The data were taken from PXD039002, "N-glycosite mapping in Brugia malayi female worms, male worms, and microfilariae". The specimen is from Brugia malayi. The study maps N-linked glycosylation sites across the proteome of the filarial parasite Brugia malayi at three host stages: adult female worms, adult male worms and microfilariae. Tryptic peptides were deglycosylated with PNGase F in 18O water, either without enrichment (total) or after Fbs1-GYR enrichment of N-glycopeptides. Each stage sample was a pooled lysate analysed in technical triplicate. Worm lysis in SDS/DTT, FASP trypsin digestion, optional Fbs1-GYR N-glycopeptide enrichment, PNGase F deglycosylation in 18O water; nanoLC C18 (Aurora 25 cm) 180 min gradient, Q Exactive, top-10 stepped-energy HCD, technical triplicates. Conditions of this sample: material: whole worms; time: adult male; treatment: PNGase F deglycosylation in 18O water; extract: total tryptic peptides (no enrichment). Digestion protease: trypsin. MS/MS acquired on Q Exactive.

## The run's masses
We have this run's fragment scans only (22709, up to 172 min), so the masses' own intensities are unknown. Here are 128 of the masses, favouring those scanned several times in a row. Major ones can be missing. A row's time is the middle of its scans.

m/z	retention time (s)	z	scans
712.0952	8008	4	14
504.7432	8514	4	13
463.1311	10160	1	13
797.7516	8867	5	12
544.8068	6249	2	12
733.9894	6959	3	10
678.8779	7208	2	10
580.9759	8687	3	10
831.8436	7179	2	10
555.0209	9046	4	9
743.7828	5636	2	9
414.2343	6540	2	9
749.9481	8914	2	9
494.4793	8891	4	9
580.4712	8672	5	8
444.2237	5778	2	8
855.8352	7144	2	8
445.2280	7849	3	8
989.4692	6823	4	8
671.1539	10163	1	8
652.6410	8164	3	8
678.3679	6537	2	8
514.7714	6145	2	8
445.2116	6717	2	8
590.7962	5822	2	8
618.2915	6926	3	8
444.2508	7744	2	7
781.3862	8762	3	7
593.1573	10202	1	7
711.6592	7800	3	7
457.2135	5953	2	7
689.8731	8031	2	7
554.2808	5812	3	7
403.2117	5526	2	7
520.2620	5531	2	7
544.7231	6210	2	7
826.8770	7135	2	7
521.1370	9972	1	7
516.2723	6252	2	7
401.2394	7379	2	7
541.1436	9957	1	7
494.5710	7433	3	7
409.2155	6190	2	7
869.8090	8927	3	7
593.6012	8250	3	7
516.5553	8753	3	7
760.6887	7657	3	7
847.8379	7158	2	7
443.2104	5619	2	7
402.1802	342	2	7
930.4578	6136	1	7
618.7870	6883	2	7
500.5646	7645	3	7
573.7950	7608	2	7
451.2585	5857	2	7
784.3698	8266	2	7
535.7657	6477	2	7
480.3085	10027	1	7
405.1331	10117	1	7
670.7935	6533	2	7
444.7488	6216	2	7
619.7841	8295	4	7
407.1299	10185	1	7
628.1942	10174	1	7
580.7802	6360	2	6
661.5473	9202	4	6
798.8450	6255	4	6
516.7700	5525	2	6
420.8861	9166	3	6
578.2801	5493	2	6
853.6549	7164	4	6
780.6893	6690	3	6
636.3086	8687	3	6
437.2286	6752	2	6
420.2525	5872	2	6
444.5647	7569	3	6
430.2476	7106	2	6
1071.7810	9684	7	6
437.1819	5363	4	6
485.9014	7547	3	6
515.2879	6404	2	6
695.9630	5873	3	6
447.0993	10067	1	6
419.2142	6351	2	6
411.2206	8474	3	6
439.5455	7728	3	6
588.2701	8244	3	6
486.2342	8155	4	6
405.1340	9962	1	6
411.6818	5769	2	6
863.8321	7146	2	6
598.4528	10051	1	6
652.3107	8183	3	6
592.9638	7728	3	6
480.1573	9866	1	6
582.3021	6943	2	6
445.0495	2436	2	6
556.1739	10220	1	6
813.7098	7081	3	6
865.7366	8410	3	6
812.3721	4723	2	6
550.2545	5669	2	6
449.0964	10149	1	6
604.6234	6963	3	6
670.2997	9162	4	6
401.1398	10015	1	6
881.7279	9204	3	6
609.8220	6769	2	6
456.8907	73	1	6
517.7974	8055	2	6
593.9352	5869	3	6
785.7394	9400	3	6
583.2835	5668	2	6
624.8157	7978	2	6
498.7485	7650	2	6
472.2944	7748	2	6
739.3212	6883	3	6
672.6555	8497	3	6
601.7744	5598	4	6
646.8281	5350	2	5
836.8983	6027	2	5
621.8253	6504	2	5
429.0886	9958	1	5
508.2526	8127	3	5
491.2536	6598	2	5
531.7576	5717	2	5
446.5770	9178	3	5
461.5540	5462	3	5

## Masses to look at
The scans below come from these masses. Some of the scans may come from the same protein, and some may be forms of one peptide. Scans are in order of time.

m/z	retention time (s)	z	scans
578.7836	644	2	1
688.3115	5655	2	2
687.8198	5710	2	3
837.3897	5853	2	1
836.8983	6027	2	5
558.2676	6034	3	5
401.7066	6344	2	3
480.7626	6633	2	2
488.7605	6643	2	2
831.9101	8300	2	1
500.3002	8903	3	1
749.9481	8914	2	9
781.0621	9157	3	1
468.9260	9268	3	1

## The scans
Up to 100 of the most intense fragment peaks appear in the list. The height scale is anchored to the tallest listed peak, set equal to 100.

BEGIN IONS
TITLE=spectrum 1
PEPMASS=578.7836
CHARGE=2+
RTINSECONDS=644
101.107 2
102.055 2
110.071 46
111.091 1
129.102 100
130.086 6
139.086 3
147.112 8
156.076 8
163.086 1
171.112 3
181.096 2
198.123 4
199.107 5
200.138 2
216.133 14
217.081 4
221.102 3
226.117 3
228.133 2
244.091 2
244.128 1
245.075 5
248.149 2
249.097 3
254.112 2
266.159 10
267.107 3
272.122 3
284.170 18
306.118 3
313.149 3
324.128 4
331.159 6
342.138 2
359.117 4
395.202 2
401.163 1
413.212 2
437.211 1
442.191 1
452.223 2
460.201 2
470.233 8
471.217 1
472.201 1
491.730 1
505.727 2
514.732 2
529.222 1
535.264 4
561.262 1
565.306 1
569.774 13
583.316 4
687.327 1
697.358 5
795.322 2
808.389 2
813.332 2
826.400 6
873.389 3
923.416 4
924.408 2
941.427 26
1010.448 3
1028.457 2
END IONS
Match: SKDENLGEHK, probability 0.99
Source protein: BMA-IFB-1, isoform c (Bma-ifb-1, A0A1P6BX56)
Peak labels: [(101.107, "Imm-K"), (102.055, "Imm-E"), (110.071, "Imm-H"), (129.102, "y1-H2O"), (130.086, "y1-NH3"), (147.112, "y1"), (171.112, "internal-LG"), (198.123, "b2-H2O"), (199.107, "b2-NH3"), (200.138, "internal-NL-CO"), (216.133, "b2"), (217.081, "internal-DE-CO"), (228.133, "internal-NL"), (244.091, "internal-EN"), (244.128, "internal-KD"), (245.075, "internal-DE"), (249.097, "internal-EH-H2O"), (266.159, "y2-H2O"), (267.107, "internal-EH"), (284.170, "y2"), (306.118, "internal-GEH-H2O"), (313.149, "b3-H2O"), (324.128, "internal-GEH"), (331.159, "b3"), (359.117, "internal-DEN"), (395.202, "y3-H2O"), (413.212, "y3"), (437.211, "internal-LGEH"), (442.191, "b4-H2O"), (452.223, "y4-H2O"), (460.201, "b4"), (470.233, "y4"), (471.217, "y8^2+"), (472.201, "internal-DENL"), (505.727, "b9^2+"), (535.264, "y9^2+"), (565.306, "y5-H2O"), (569.774, "precursor-H2O^2+"), (583.316, "y5"), (687.327, "b6"), (697.358, "y6"), (808.389, "y7-H2O"), (826.400, "y7"), (873.389, "b8"), (923.416, "y8-H2O"), (924.408, "y8-NH3"), (941.427, "y8"), (1010.448, "b9")]

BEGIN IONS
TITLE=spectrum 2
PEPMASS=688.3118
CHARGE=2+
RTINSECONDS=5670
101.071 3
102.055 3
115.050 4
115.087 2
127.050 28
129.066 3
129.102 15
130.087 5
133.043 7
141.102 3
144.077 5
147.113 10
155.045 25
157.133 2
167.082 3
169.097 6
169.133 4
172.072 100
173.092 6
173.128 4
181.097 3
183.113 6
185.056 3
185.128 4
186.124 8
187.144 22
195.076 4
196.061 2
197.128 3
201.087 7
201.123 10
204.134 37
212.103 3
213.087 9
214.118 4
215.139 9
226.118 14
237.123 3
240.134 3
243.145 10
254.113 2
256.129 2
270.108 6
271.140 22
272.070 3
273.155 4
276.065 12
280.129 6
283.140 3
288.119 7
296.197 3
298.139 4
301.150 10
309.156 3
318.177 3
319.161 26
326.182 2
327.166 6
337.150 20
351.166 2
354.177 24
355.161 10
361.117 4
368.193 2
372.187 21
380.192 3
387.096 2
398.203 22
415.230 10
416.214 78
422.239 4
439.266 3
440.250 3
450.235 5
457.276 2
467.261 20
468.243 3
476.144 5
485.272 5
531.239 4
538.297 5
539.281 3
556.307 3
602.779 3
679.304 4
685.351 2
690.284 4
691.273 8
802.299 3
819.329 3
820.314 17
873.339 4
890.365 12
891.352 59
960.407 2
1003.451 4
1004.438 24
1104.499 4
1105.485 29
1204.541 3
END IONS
Match: GNVTIAEC(+57.02)DPN(+0.98)GK, probability 0.99
Source protein: BMA-IFB-1, isoform c (Bma-ifb-1, A0A1P6BX56)
Peak labels: [(102.055, "Imm-E"), (129.102, "y1-H2O"), (130.087, "y1-NH3"), (133.043, "Imm-C(cam)"), (144.077, "a2"), (147.113, "y1"), (155.045, "b2-NH3"), (157.133, "internal-IA-CO"), (172.072, "b2"), (173.092, "internal-AE-CO"), (173.128, "internal-VT-CO"), (183.113, "internal-VT-H2O"), (185.128, "internal-IA"), (186.124, "y2-H2O"), (187.144, "internal-TI-CO"), (197.128, "internal-TI-H2O"), (201.087, "internal-AE"), (201.123, "internal-VT"), (204.134, "y2"), (213.087, "internal-DP"), (214.118, "internal-NV"), (215.139, "internal-TI"), (243.145, "a3"), (254.113, "b3-NH3"), (270.108, "internal-PN(+0.98)G"), (271.140, "b3"), (276.065, "internal-C(+57.02)D"), (301.150, "y3-H2O"), (319.161, "y3"), (354.177, "b4-H2O"), (355.161, "b4-NH3"), (361.117, "internal-AEC(+57.02)"), (372.187, "b4"), (398.203, "y4-H2O"), (416.214, "y4"), (457.276, "a5"), (467.261, "b5-H2O"), (468.243, "b5-NH3"), (476.144, "internal-AEC(+57.02)D"), (485.272, "b5"), (531.239, "y5"), (538.297, "b6-H2O"), (539.281, "b6-NH3"), (556.307, "b6"), (602.779, "y11^2+"), (679.304, "precursor-H2O^2+"), (685.351, "b7"), (691.273, "y6"), (802.299, "y7-H2O"), (820.314, "y7"), (873.339, "y8-H2O"), (891.352, "y8"), (960.407, "b9"), (1004.438, "y9"), (1105.485, "y10"), (1204.541, "y11")]

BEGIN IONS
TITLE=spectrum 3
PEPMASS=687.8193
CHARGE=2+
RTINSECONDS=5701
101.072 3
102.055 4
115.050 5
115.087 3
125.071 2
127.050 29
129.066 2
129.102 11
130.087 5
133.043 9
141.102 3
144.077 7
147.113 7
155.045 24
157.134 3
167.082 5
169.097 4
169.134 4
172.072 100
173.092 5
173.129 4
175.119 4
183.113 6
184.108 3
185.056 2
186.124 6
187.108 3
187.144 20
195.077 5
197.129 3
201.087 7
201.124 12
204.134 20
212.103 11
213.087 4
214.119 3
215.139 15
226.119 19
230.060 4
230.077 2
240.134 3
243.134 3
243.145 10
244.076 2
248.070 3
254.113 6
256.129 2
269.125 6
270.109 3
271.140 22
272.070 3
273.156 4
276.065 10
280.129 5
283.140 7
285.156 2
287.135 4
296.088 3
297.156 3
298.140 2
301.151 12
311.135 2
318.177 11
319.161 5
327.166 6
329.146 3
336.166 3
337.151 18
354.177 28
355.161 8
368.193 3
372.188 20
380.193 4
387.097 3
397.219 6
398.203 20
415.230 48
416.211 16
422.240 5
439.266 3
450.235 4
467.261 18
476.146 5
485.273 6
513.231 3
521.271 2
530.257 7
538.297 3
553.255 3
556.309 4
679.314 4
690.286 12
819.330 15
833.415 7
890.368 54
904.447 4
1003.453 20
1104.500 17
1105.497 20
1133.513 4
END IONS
Compared with scan 2, the neutral mass is about 0.98 Da lighter. The peaks in common include scan 2's b2, b3, b4, b5, b6, y1 and y2. Shifted by that mass: scan 2's y3 to 318.177, y4 to 415.230, y5 to 530.257, y6 to 690.286, y7 to 819.330.
Match: GNVTIAEC(+57.02)DPNGK, probability 0.99
Source protein: BMA-IFB-1, isoform c (Bma-ifb-1, A0A1P6BX56)
Peak labels: [(102.055, "Imm-E"), (129.102, "y1-H2O"), (130.087, "y1-NH3"), (133.043, "Imm-C(cam)"), (144.077, "a2"), (147.113, "y1"), (155.045, "b2-NH3"), (172.072, "b2"), (173.092, "internal-AE-CO"), (173.129, "internal-VT-CO"), (183.113, "internal-VT-H2O"), (184.108, "internal-PN-CO"), (186.124, "y2-H2O"), (187.108, "y2-NH3"), (187.144, "internal-TI-CO"), (197.129, "internal-TI-H2O"), (201.087, "internal-AE"), (201.124, "internal-VT"), (204.134, "y2"), (212.103, "internal-PN"), (213.087, "internal-DP"), (214.119, "internal-NV"), (215.139, "internal-TI"), (243.145, "a3"), (248.070, "internal-C(+57.02)D-CO"), (254.113, "b3-NH3"), (269.125, "internal-PNG"), (271.140, "b3"), (276.065, "internal-C(+57.02)D"), (301.151, "y3-NH3"), (318.177, "y3"), (354.177, "b4-H2O"), (355.161, "b4-NH3"), (372.188, "b4"), (397.219, "y4-H2O"), (398.203, "y4-NH3"), (415.230, "y4"), (467.261, "b5-H2O"), (476.146, "internal-AEC(+57.02)D"), (485.273, "b5"), (513.231, "y5-NH3"), (530.257, "y5"), (538.297, "b6-H2O"), (556.309, "b6"), (690.286, "y6"), (819.330, "y7"), (890.368, "y8"), (1003.453, "y9"), (1104.500, "y10"), (1105.497, "y10 iso1")]

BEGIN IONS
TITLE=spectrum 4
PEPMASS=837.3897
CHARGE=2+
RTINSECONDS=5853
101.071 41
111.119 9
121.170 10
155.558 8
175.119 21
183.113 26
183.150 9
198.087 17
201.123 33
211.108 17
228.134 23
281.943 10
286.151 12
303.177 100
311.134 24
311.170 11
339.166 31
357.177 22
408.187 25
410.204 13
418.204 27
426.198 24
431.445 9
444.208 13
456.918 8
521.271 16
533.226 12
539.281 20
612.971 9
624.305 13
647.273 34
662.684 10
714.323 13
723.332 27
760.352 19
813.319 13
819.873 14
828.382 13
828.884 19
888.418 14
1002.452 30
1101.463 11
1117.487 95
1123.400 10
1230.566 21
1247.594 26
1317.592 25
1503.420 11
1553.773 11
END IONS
Match: EVQSLN(+0.98)NQLNDDQR, probability 0.95
Source protein: BMA-IFB-1, isoform c (Bma-ifb-1, A0A1P6BX56)
Peak labels: [(101.071, "Imm-Q"), (175.119, "y1"), (201.123, "a2"), (211.108, "b2-H2O"), (228.134, "internal-VQ"), (286.151, "y2-NH3"), (303.177, "y2"), (339.166, "b3-H2O"), (357.177, "b3"), (418.204, "y3"), (426.198, "b4-H2O"), (444.208, "b4"), (533.226, "y4"), (539.281, "b5-H2O"), (647.273, "y5"), (714.323, "y12-H2O^2+"), (723.332, "y12^2+"), (760.352, "y6"), (828.382, "precursor-H2O^2+"), (828.884, "precursor-NH3^2+"), (888.418, "y7"), (1002.452, "y8"), (1117.487, "y9"), (1230.566, "y10"), (1317.592, "y11")]

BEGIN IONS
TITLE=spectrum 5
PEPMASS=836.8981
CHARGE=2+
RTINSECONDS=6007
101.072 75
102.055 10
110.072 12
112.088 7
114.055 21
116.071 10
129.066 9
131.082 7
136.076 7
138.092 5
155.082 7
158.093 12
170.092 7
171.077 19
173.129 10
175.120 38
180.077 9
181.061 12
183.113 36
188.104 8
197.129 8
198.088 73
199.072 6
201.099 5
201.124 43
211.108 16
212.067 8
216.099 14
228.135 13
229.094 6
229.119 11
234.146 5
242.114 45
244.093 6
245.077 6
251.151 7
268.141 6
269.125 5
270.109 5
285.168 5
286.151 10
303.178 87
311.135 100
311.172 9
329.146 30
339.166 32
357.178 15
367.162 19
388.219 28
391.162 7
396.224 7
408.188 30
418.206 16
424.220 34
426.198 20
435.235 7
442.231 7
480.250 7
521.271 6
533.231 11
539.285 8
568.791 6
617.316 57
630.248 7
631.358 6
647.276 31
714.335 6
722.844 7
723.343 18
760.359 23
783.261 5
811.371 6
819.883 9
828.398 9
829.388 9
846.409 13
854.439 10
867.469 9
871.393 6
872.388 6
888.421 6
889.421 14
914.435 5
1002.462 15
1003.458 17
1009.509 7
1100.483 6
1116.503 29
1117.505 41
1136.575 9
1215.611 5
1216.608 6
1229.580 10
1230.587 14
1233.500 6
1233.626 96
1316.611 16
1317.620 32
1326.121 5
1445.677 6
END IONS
Compared with scan 4, this peptide measures about 0.98 Da lighter. Shared peaks include that scan's y1, y2, y3, y4, y5, y6, y7 and y8. Shifted by that mass, divided by the ion's charge: scan 4's y9 to 1116.503, y10 to 1229.580, y11 to 1316.611, y12^2+ to 722.844.
Match: EVQSLNNQLNDDQR, probability 0.99
Source protein: BMA-IFB-1, isoform c (Bma-ifb-1, A0A1P6BX56)
Peak labels: [(101.072, "Imm-Q"), (102.055, "a1"), (112.088, "Imm-R-NH3"), (158.093, "y1-NH3"), (175.120, "y1"), (201.124, "a2"), (211.108, "b2-H2O"), (229.119, "b2"), (285.168, "y2-H2O"), (286.151, "y2-NH3"), (303.178, "y2"), (339.166, "b3-H2O"), (357.178, "b3"), (418.206, "y3"), (426.198, "b4-H2O"), (533.231, "y4"), (539.285, "b5-H2O"), (630.248, "y5-NH3"), (647.276, "y5"), (714.335, "y12-NH3^2+"), (722.844, "y12^2+"), (760.359, "y6"), (871.393, "y7-NH3"), (872.388, "y7-NH3 iso1"), (888.421, "y7"), (1002.462, "y8"), (1003.458, "y8 iso1"), (1116.503, "y9"), (1229.580, "y10"), (1230.587, "y10 iso1"), (1316.611, "y11")]

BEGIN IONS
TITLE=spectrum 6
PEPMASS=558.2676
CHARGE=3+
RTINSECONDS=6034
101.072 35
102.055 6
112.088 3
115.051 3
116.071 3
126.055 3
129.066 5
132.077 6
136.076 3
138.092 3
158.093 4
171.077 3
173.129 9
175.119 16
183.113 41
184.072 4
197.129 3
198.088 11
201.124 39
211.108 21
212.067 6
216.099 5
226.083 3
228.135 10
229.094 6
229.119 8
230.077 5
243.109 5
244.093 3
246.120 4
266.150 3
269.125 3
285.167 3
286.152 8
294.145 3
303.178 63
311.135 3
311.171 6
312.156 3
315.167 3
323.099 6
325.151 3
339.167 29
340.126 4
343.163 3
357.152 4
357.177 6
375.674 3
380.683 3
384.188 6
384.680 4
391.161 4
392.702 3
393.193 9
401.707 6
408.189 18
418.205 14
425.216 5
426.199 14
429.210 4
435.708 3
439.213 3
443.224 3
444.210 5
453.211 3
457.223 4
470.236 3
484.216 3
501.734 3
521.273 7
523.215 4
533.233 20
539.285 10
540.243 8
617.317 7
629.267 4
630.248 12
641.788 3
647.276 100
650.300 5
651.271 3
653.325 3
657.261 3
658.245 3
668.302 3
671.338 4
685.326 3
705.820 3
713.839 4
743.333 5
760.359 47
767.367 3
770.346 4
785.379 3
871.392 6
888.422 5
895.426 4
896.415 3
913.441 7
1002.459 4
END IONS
The same neutral mass as scan 5, in a different charge state and at about the same time. Shared peaks include that scan's y1, y2, y3, y4, y5, y6, y7 and y8.
Match: EVQSLNNQLNDDQR, probability 0.99
Source protein: BMA-IFB-1, isoform c (Bma-ifb-1, A0A1P6BX56)
Peak labels: [(101.072, "Imm-Q"), (102.055, "a1"), (112.088, "Imm-R-NH3"), (158.093, "y1-NH3"), (175.119, "y1"), (198.088, "internal-QS-H2O"), (201.124, "a2"), (211.108, "b2-H2O"), (216.099, "internal-QS"), (228.135, "internal-VQ"), (229.094, "internal-NN"), (229.119, "b2"), (230.077, "internal-ND"), (243.109, "internal-NQ"), (244.093, "internal-DQ"), (285.167, "y2-H2O"), (286.152, "y2-NH3"), (303.178, "y2"), (315.167, "internal-VQS"), (339.167, "b3-H2O"), (343.163, "internal-LND"), (357.152, "internal-NNQ"), (357.177, "b3"), (380.683, "y6^2+"), (418.205, "y3"), (426.199, "b4-H2O"), (429.210, "internal-SLNN"), (435.708, "y7-H2O^2+"), (443.224, "internal-QSLN"), (444.210, "b4"), (470.236, "internal-LNNQ"), (501.734, "y8^2+"), (533.233, "y4"), (539.285, "b5-H2O"), (629.267, "y5-H2O"), (630.248, "y5-NH3"), (647.276, "y5"), (650.300, "y11-NH3^2+"), (653.325, "b6-H2O"), (671.338, "b6"), (713.839, "y12-H2O^2+"), (743.333, "y6-NH3"), (760.359, "y6"), (767.367, "b7-H2O"), (785.379, "b7"), (871.392, "y7-NH3"), (888.422, "y7"), (895.426, "b8-H2O"), (896.415, "b8-NH3"), (913.441, "b8"), (1002.459, "y8")]

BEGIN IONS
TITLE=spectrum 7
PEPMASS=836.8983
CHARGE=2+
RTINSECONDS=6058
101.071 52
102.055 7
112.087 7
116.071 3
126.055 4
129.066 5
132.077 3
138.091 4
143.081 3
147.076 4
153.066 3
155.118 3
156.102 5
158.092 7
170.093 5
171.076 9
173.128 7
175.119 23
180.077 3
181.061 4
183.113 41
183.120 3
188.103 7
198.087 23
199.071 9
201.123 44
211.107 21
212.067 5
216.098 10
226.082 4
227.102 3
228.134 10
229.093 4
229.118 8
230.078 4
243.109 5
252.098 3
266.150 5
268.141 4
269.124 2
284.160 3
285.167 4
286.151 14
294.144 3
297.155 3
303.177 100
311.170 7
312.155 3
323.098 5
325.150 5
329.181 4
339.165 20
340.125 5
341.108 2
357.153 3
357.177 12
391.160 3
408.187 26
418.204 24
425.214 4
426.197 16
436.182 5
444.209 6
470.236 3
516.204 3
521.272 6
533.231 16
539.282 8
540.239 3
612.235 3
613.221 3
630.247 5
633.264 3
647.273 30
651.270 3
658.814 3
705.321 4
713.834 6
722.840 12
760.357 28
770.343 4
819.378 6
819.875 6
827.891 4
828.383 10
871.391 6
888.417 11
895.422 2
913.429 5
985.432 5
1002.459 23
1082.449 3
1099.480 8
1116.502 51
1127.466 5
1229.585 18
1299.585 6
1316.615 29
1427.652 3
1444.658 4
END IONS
Same precursor as scan 5. Recurring here: that scan's y5, y6, y7, y8, y9, y10, y11 and y12^2+.
Match: EVQSLNNQLNDDQR, probability 0.99
Source protein: BMA-IFB-1, isoform c (Bma-ifb-1, A0A1P6BX56)
Peak labels: [(101.071, "Imm-Q"), (102.055, "a1"), (112.087, "Imm-R-NH3"), (158.092, "y1-NH3"), (175.119, "y1"), (188.103, "internal-QS-CO"), (198.087, "internal-QS-H2O"), (201.123, "a2"), (211.107, "b2-H2O"), (216.098, "internal-QS"), (228.134, "internal-VQ"), (229.093, "internal-NN"), (229.118, "b2"), (230.078, "internal-ND"), (243.109, "internal-NQ"), (285.167, "y2-H2O"), (286.151, "y2-NH3"), (303.177, "y2"), (329.181, "a3"), (339.165, "b3-H2O"), (357.153, "internal-NNQ"), (357.177, "b3"), (418.204, "y3"), (426.197, "b4-H2O"), (444.209, "b4"), (470.236, "internal-LNNQ"), (516.204, "y4-NH3"), (533.231, "y4"), (539.282, "b5-H2O"), (630.247, "y5-NH3"), (647.273, "y5"), (658.814, "y11^2+"), (713.834, "y12-H2O^2+"), (722.840, "y12^2+"), (760.357, "y6"), (827.891, "precursor-H2O^2+"), (828.383, "precursor-NH3^2+"), (871.391, "y7-NH3"), (888.417, "y7"), (895.422, "b8-H2O"), (913.429, "b8"), (985.432, "y8-NH3"), (1002.459, "y8"), (1099.480, "y9-NH3"), (1116.502, "y9"), (1229.585, "y10"), (1299.585, "y11-NH3"), (1316.615, "y11"), (1427.652, "y12-NH3")]

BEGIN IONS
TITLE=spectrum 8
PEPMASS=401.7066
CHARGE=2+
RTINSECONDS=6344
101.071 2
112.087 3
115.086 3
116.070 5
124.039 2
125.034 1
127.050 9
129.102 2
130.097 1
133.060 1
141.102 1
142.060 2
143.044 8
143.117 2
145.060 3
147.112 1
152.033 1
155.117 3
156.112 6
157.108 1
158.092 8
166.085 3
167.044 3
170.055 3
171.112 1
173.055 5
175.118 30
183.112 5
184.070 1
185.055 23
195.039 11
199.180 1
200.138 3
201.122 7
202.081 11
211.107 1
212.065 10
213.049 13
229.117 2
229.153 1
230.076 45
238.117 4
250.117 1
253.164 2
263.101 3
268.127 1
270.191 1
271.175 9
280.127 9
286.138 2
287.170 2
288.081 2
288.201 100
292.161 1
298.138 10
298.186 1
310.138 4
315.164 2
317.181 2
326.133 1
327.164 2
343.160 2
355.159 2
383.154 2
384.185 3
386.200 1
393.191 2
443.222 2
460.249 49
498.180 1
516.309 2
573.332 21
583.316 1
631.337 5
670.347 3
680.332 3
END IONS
Match: DNIGDLR, probability 0.90
Source protein: BMA-IFB-1, isoform c (Bma-ifb-1, A0A1P6BX56)
Peak labels: [(112.087, "Imm-R-NH3"), (143.117, "internal-IG-CO"), (145.060, "internal-GD-CO"), (157.108, "y1-H2O"), (158.092, "y1-NH3"), (171.112, "internal-IG"), (173.055, "internal-GD"), (175.118, "y1"), (201.122, "internal-DL-CO"), (202.081, "a2"), (212.065, "b2-H2O"), (213.049, "b2-NH3"), (229.117, "internal-DL"), (230.076, "b2"), (270.191, "y2-H2O"), (271.175, "y2-NH3"), (286.138, "internal-IGD"), (287.170, "y5^2+"), (288.201, "y2"), (315.164, "a3"), (326.133, "b3-NH3"), (343.160, "b3"), (383.154, "b4-NH3"), (386.200, "y3-NH3"), (393.191, "precursor-NH3^2+"), (443.222, "y4-NH3"), (460.249, "y4"), (498.180, "b5-NH3"), (573.332, "y5"), (670.347, "y6-NH3")]

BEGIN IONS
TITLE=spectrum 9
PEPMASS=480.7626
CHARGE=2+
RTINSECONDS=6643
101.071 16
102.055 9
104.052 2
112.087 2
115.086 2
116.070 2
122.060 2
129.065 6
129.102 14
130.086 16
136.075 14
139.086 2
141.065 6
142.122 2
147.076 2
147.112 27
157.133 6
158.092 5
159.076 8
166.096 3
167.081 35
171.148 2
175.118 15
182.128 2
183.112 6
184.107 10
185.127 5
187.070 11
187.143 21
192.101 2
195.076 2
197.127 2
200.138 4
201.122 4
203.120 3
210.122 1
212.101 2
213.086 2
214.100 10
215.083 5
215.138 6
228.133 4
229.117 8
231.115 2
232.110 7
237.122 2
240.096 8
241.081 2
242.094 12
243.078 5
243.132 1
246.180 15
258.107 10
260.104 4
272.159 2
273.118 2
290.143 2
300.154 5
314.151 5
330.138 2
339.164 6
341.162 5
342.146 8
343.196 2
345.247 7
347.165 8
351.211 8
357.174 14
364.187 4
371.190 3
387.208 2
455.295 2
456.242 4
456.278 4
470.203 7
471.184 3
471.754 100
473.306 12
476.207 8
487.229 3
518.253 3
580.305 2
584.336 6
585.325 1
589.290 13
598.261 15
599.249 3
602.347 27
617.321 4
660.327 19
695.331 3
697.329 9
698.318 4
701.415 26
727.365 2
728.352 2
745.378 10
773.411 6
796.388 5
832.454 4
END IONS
Match: QMVEQVVK, probability 0.99
Source protein: BMA-IFB-1, isoform c (Bma-ifb-1, A0A1P6BX56)
Peak labels: [(101.071, "a1"), (102.055, "Imm-E"), (104.052, "Imm-M"), (129.102, "y1-H2O"), (130.086, "y1-NH3"), (147.112, "y1"), (200.138, "internal-QV-CO"), (201.122, "internal-VE-CO"), (203.120, "internal-MV-CO"), (228.133, "internal-QV"), (229.117, "internal-VE"), (231.115, "internal-MV"), (232.110, "a2"), (240.096, "internal-EQ-H2O"), (242.094, "b2-H2O"), (243.078, "b2-NH3"), (246.180, "y2"), (258.107, "internal-EQ"), (260.104, "b2"), (339.164, "internal-VEQ-H2O"), (341.162, "b3-H2O"), (342.146, "b3-NH3"), (345.247, "y3"), (351.211, "y6^2+"), (357.174, "internal-VEQ"), (455.295, "y4-H2O"), (456.242, "internal-VEQV"), (456.278, "y4-NH3"), (470.203, "b4-H2O"), (471.184, "b4-NH3"), (471.754, "precursor-H2O^2+"), (473.306, "y4"), (584.336, "y5-H2O"), (585.325, "y5-NH3"), (598.261, "b5-H2O"), (599.249, "b5-NH3"), (602.347, "y5"), (697.329, "b6-H2O"), (698.318, "b6-NH3"), (701.415, "y6"), (832.454, "y7")]

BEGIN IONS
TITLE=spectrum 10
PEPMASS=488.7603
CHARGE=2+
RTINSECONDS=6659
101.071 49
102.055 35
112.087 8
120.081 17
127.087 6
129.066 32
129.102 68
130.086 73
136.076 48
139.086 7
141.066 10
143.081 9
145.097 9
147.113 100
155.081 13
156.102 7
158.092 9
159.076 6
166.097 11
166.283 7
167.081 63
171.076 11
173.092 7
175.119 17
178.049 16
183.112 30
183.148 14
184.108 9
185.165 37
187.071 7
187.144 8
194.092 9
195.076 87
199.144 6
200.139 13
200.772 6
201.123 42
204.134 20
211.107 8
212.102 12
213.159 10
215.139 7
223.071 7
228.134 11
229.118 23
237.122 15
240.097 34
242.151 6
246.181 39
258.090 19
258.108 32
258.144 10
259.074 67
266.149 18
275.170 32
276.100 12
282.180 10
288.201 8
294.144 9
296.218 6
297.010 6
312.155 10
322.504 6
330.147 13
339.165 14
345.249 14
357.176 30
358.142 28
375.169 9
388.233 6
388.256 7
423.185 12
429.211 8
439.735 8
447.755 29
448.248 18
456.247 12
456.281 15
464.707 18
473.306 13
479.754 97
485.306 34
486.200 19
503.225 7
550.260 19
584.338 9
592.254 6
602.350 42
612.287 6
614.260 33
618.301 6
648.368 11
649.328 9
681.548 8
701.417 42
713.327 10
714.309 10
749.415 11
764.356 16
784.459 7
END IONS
Compared with scan 9, the neutral mass is about 16.00 Da heavier. The peaks in common include that scan's y1, y2, y3, y4, y5 and y6. Moved by the same mass: that scan's b2 to 276.100.
Match: QM(+15.99)VEQVVK, probability 0.99
Source protein: BMA-IFB-1, isoform c (Bma-ifb-1, A0A1P6BX56)
Peak labels: [(101.071, "a1"), (102.055, "Imm-E"), (129.102, "y1-H2O"), (130.086, "y1-NH3"), (147.113, "y1"), (212.102, "b2-CH4SO"), (246.181, "y2"), (258.090, "b2-H2O"), (259.074, "b2-NH3"), (276.100, "b2"), (339.165, "internal-VEQ-H2O"), (345.249, "y3"), (357.176, "internal-VEQ"), (358.142, "b3-NH3"), (375.169, "b3"), (456.247, "internal-VEQV"), (456.281, "y4-NH3"), (473.306, "y4"), (479.754, "precursor-H2O^2+"), (486.200, "b4-H2O"), (584.338, "y5-H2O"), (602.350, "y5"), (614.260, "b5-H2O"), (701.417, "y6"), (713.327, "b6-H2O"), (714.309, "b6-NH3"), (784.459, "y7-CH4SO")]

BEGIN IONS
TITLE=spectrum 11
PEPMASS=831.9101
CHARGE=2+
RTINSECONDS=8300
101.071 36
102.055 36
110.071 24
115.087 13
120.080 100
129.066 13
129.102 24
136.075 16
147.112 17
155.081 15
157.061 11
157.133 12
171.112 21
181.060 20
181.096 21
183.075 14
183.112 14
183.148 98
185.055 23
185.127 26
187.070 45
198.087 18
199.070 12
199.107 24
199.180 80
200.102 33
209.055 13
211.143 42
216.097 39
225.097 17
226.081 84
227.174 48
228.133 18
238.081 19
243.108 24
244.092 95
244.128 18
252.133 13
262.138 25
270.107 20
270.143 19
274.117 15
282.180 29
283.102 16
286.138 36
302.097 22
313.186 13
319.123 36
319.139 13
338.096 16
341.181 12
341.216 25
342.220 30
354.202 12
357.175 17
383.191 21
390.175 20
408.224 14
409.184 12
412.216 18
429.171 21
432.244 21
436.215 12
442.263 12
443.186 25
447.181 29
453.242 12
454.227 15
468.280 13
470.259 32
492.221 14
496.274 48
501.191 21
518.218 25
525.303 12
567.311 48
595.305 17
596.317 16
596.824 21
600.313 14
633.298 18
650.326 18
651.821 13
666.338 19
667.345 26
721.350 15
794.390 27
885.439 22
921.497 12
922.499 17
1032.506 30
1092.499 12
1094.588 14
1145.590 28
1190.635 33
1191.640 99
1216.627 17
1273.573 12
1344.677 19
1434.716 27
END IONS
Match: LGDPIAGNFFLAQNEG, probability 0.99
Source protein: Bm7021 (Bm7021, A0A0K0JQL3)
Peak labels: [(101.071, "Imm-Q"), (102.055, "Imm-E"), (120.080, "Imm-F"), (171.112, "b2"), (187.070, "y2-H2O"), (243.108, "internal-AGN"), (270.107, "internal-GDP"), (282.180, "internal-PIA"), (286.138, "b3"), (302.097, "y3-NH3"), (313.186, "internal-LAQ"), (319.123, "y3"), (319.139, "internal-GNF"), (383.191, "b4"), (390.175, "internal-AGNF"), (408.224, "internal-FFL"), (409.184, "internal-NFF"), (429.171, "y4-H2O"), (443.186, "internal-AQNE"), (447.181, "y4"), (453.242, "internal-PIAGN"), (468.280, "a5"), (496.274, "b5"), (501.191, "y5-NH3"), (518.218, "y5"), (567.311, "b6"), (600.313, "internal-PIAGNF"), (721.350, "b8-NH3"), (885.439, "b9"), (1032.506, "b10"), (1145.590, "b11"), (1216.627, "b12"), (1344.677, "b13")]

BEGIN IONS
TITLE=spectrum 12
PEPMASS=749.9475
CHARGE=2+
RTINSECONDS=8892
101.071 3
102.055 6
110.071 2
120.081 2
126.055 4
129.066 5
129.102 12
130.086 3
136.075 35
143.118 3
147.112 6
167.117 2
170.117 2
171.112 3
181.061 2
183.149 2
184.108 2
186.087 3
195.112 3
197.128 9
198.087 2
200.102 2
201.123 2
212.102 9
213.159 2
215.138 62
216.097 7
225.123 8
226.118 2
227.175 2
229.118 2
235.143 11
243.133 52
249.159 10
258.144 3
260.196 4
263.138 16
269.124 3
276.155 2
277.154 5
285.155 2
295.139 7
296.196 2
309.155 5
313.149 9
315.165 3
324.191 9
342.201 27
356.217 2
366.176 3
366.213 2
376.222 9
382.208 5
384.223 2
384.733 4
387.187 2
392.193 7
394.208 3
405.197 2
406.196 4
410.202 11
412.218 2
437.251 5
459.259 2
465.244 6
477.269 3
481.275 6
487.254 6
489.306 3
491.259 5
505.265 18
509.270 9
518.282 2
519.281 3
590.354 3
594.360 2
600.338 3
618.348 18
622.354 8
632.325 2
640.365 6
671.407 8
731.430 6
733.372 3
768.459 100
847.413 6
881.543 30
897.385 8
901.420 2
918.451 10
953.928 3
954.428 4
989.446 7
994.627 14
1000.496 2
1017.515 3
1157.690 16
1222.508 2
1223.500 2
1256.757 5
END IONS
Match: EIVYIIPPNTVLK, probability 0.99
Source protein: BMA-IFB-1, isoform c (Bma-ifb-1, A0A1P6BX56)
Peak labels: [(102.055, "a1"), (129.102, "y1-H2O"), (130.086, "y1-NH3"), (136.075, "Imm-Y"), (147.112, "y1"), (167.117, "internal-PP-CO"), (184.108, "internal-PN-CO"), (195.112, "internal-PP"), (198.087, "internal-NT-H2O"), (201.123, "internal-TV"), (212.102, "internal-PN"), (213.159, "internal-IV"), (215.138, "a2"), (216.097, "internal-NT"), (225.123, "b2-H2O"), (227.175, "internal-II"), (235.143, "internal-VY-CO"), (243.133, "b2"), (249.159, "internal-YI-CO"), (260.196, "y2"), (263.138, "internal-VY"), (277.154, "internal-YI"), (295.139, "internal-PNT-H2O"), (309.155, "internal-PPN"), (313.149, "internal-PNT"), (315.165, "internal-NTV"), (324.191, "b3-H2O"), (342.201, "b3"), (376.222, "y7-NH3^2+"), (384.733, "y7^2+"), (410.202, "internal-PPNT"), (412.218, "internal-PNTV"), (477.269, "a4"), (487.254, "b4-H2O"), (489.306, "y9-NH3^2+"), (505.265, "b4"), (509.270, "internal-PPNTV"), (590.354, "a5"), (600.338, "b5-H2O"), (618.348, "b5"), (622.354, "internal-PPNTVL"), (671.407, "y6"), (731.430, "b6"), (768.459, "y7"), (881.543, "y8"), (994.627, "y9"), (1157.690, "y10"), (1256.757, "y11")]

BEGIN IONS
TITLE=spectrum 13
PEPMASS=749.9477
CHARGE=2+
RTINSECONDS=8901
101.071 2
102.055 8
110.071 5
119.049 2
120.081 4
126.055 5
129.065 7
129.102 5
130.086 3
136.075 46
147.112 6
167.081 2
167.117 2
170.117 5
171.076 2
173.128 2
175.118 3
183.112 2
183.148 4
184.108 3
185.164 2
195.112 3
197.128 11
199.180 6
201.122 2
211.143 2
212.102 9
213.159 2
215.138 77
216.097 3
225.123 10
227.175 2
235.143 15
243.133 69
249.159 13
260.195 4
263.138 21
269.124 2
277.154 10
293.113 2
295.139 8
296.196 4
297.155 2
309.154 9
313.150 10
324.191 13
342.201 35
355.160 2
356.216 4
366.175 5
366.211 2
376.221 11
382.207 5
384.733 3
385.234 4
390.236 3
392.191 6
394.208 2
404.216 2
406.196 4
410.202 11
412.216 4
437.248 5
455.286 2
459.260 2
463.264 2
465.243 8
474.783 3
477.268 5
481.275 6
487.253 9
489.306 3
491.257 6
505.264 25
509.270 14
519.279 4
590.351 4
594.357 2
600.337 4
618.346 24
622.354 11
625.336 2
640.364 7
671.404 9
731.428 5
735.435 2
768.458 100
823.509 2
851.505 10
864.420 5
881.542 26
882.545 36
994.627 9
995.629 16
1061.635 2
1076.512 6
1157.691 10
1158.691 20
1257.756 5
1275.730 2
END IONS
Same precursor as scan 12 and at about the same time. Recurring here: that scan's y1, y2, y6, y7, y7^2+, y8, y9 and y10.
Match: EIVYIIPPNTVLK, probability 0.99
Source protein: BMA-IFB-1, isoform c (Bma-ifb-1, A0A1P6BX56)
Peak labels: [(102.055, "a1"), (129.102, "y1-H2O"), (130.086, "y1-NH3"), (136.075, "Imm-Y"), (147.112, "y1"), (167.117, "internal-PP-CO"), (173.128, "internal-TV-CO"), (183.112, "internal-TV-H2O"), (183.148, "internal-IP-CO"), (184.108, "internal-PN-CO"), (185.164, "internal-IV-CO"), (195.112, "internal-PP"), (199.180, "internal-II-CO"), (201.122, "internal-TV"), (211.143, "internal-IP"), (212.102, "internal-PN"), (213.159, "internal-IV"), (215.138, "a2"), (216.097, "internal-NT"), (225.123, "b2-H2O"), (227.175, "internal-II"), (235.143, "internal-VY-CO"), (243.133, "b2"), (249.159, "internal-YI-CO"), (260.195, "y2"), (263.138, "internal-VY"), (277.154, "internal-YI"), (295.139, "internal-PNT-H2O"), (309.154, "internal-PPN"), (313.150, "internal-PNT"), (324.191, "b3-H2O"), (342.201, "b3"), (376.221, "y7-NH3^2+"), (384.733, "y7^2+"), (390.236, "internal-YII"), (410.202, "internal-PPNT"), (412.216, "internal-PNTV"), (477.268, "a4"), (487.253, "b4-H2O"), (489.306, "y9-NH3^2+"), (505.264, "b4"), (509.270, "internal-PPNTV"), (590.351, "a5"), (600.337, "b5-H2O"), (618.346, "b5"), (622.354, "internal-PPNTVL"), (671.404, "y6"), (731.428, "b6"), (768.458, "y7"), (881.542, "y8"), (994.627, "y9"), (1157.691, "y10")]

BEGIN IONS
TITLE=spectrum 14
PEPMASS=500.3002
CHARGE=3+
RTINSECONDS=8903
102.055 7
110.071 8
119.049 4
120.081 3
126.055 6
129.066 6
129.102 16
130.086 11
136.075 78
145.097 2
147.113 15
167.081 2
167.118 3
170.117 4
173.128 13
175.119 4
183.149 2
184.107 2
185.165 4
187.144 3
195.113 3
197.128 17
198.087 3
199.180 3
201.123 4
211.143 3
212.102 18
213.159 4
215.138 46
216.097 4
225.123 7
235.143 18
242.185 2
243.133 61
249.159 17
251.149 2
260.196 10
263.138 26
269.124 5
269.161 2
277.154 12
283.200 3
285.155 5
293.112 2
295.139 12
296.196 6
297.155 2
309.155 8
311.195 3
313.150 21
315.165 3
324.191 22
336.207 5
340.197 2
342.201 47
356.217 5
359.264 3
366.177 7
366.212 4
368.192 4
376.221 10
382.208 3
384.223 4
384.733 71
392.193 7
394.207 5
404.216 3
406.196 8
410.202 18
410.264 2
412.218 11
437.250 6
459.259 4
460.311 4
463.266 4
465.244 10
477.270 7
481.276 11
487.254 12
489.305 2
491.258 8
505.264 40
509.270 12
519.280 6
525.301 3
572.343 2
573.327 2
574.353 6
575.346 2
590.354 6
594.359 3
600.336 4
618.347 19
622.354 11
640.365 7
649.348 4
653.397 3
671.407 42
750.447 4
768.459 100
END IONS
Same neutral mass as scan 12, in a different charge state and at about the same time. Recurring here: scan 12's b3, b4, b5, y1, y2, y6, y7 and y7^2+.
Match: EIVYIIPPNTVLK, probability 0.99
Source protein: BMA-IFB-1, isoform c (Bma-ifb-1, A0A1P6BX56)
Peak labels: [(102.055, "a1"), (129.102, "y1-H2O"), (130.086, "y1-NH3"), (136.075, "Imm-Y"), (147.113, "y1"), (167.118, "internal-PP-CO"), (173.128, "internal-TV-CO"), (183.149, "internal-IP-CO"), (184.107, "internal-PN-CO"), (185.165, "internal-IV-CO"), (195.113, "internal-PP"), (198.087, "internal-NT-H2O"), (201.123, "internal-TV"), (211.143, "internal-IP"), (212.102, "internal-PN"), (213.159, "internal-IV"), (215.138, "a2"), (216.097, "internal-NT"), (225.123, "b2-H2O"), (235.143, "internal-VY-CO"), (242.185, "y2-H2O"), (243.133, "b2"), (249.159, "internal-YI-CO"), (260.196, "y2"), (263.138, "internal-VY"), (277.154, "internal-YI"), (295.139, "internal-PNT-H2O"), (297.155, "internal-NTV-H2O"), (309.155, "internal-PPN"), (313.150, "internal-PNT"), (315.165, "internal-NTV"), (324.191, "b3-H2O"), (336.207, "y6^2+"), (342.201, "b3"), (359.264, "y3"), (376.221, "y7-NH3^2+"), (384.733, "y7^2+"), (410.202, "internal-PPNT"), (412.218, "internal-PNTV"), (460.311, "y4"), (477.270, "a4"), (487.254, "b4-H2O"), (489.305, "y9-NH3^2+"), (505.264, "b4"), (509.270, "internal-PPNTV"), (525.301, "internal-PNTVL"), (574.353, "y5"), (590.354, "a5"), (600.336, "b5-H2O"), (618.347, "b5"), (622.354, "internal-PPNTVL"), (653.397, "y6-H2O"), (671.407, "y6"), (750.447, "y7-H2O"), (768.459, "y7")]

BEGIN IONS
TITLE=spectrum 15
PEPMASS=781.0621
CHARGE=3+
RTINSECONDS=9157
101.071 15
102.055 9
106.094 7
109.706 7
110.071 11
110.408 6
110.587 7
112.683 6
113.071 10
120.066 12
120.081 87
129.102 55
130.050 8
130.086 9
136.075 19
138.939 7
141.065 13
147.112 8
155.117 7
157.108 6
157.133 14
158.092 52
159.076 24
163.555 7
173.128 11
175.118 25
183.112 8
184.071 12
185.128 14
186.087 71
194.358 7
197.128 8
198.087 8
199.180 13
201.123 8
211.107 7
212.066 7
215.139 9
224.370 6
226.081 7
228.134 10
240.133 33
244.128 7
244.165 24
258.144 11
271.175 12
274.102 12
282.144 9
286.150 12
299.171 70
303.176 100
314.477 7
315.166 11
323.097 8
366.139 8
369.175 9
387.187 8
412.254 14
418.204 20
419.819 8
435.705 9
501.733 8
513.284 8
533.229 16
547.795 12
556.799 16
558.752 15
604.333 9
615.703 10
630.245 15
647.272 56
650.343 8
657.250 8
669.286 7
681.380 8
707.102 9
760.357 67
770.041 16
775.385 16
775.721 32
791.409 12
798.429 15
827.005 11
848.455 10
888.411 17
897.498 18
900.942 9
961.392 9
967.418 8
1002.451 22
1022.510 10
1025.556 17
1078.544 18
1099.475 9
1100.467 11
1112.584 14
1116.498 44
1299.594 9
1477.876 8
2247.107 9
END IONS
Against scan 7, this peptide measures about 668.38 Da heavier. Recurring here: scan 7's y2, y3, y4, y5, y6, y7, y8 and y9. Shifted by that mass: that scan's b2 to 897.498 (b8 here), b3 to 1025.556 (b9 here), b4 to 1112.584 (b10 here).
Match: NALLEKEVQSLNNQLNDDQR, probability 0.99
Source protein: BMA-IFB-1, isoform c (Bma-ifb-1, A0A1P6BX56)
Peak labels: [(101.071, "Imm-Q"), (102.055, "Imm-E"), (157.108, "y1-H2O"), (157.133, "internal-AL-CO"), (158.092, "a2"), (173.128, "internal-SL-CO"), (175.118, "y1"), (183.112, "internal-SL-H2O"), (185.128, "internal-AL"), (186.087, "b2"), (201.123, "internal-SL"), (228.134, "internal-VQ"), (240.133, "internal-EK-H2O"), (258.144, "internal-EK"), (271.175, "a3"), (282.144, "b3-NH3"), (286.150, "y2-NH3"), (299.171, "b3"), (303.176, "y2"), (315.166, "internal-VQS"), (369.175, "internal-EKE-H2O"), (387.187, "internal-EKE"), (412.254, "b4"), (418.204, "y3"), (435.705, "y7-H2O^2+"), (501.733, "y8^2+"), (513.284, "b9^2+"), (533.229, "y4"), (547.795, "b10-H2O^2+"), (556.799, "b10^2+"), (558.752, "y9^2+"), (604.333, "b11-H2O^2+"), (630.245, "y5-NH3"), (647.272, "y5"), (760.357, "y6"), (775.385, "precursor-NH3^3+"), (775.721, "precursor-NH3^3+ iso1"), (791.409, "b14^2+"), (798.429, "b7"), (888.411, "y7"), (897.498, "b8"), (900.942, "y15^2+"), (1002.451, "y8"), (1025.556, "b9"), (1078.544, "y18^2+"), (1099.475, "y9-NH3"), (1112.584, "b10"), (1116.498, "y9"), (1299.594, "y11-NH3")]

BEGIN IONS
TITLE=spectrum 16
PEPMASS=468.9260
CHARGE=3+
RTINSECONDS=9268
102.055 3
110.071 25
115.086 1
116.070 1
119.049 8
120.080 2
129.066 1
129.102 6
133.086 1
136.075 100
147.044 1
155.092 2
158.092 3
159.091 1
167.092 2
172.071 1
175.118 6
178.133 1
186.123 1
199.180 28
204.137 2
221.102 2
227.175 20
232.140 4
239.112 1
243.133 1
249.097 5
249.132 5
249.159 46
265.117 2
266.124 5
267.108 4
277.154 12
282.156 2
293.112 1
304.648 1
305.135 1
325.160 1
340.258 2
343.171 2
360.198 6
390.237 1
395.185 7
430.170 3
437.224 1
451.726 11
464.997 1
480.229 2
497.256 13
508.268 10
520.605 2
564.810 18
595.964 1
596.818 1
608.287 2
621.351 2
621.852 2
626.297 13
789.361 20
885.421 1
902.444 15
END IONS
Match: YIILLYEHQGR, probability 0.99
Source protein: Bm7021 (Bm7021, A0A0K0JQL3)
Peak labels: [(102.055, "Imm-E"), (110.071, "Imm-H"), (136.075, "Imm-Y"), (158.092, "y1-NH3"), (175.118, "y1"), (199.180, "internal-II-CO"), (227.175, "internal-II"), (232.140, "y2"), (239.112, "internal-EH-CO"), (249.097, "internal-EH-H2O"), (249.132, "y4^2+"), (249.159, "a2"), (265.117, "internal-YE-CO"), (266.124, "internal-HQ"), (267.108, "internal-EH"), (277.154, "b2"), (293.112, "internal-YE"), (304.648, "y5-H2O^2+"), (340.258, "internal-IIL"), (343.171, "y3-NH3"), (360.198, "y3"), (390.237, "b3"), (395.185, "y6^2+"), (430.170, "internal-YEH"), (451.726, "y7^2+"), (480.229, "y4-NH3"), (497.256, "y4"), (508.268, "y8^2+"), (564.810, "y9^2+"), (608.287, "y5-H2O"), (621.351, "y10^2+"), (621.852, "y10^2+ iso1"), (626.297, "y5"), (789.361, "y6"), (885.421, "y7-NH3"), (902.444, "y7")]

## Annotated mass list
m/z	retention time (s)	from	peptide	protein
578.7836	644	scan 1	SKDENLGEHK	Bma-ifb-1
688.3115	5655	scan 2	GNVTIAEC(+57.02)DPN(+0.98)GK	Bma-ifb-1
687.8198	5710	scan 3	GNVTIAEC(+57.02)DPNGK	Bma-ifb-1
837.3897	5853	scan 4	EVQSLN(+0.98)NQLNDDQR	Bma-ifb-1
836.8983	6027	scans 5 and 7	EVQSLNNQLNDDQR	Bma-ifb-1
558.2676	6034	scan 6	EVQSLNNQLNDDQR	Bma-ifb-1
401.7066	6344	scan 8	DNIGDLR	Bma-ifb-1
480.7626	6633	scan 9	QMVEQVVK	Bma-ifb-1
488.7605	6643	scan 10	QM(+15.99)VEQVVK	Bma-ifb-1
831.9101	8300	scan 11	LGDPIAGNFFLAQNEG	Bm7021 (A0A0K0JQL3)
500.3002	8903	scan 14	EIVYIIPPNTVLK	Bma-ifb-1
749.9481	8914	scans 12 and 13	EIVYIIPPNTVLK	Bma-ifb-1
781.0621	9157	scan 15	NALLEKEVQSLNNQLNDDQR	Bma-ifb-1
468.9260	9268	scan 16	YIILLYEHQGR	Bm7021 (A0A0K0JQL3)

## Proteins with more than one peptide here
- Scans 1, 2, 3, 4, 5, 6, 7, 8, 9, 10, 12, 13, 14 and 15: 7 peptides of BMA-IFB-1, isoform c (Bma-ifb-1, A0A1P6BX56). These scans cover residues 315-321, 331-350, 409-416, 448-460, 470-479 and 489-501 of its 561 residues.
- Scans 11 and 16: 2 peptides of Bm7021 (Bm7021, A0A0K0JQL3). These scans cover residues 122-132 and 156-171 of its 171 residues.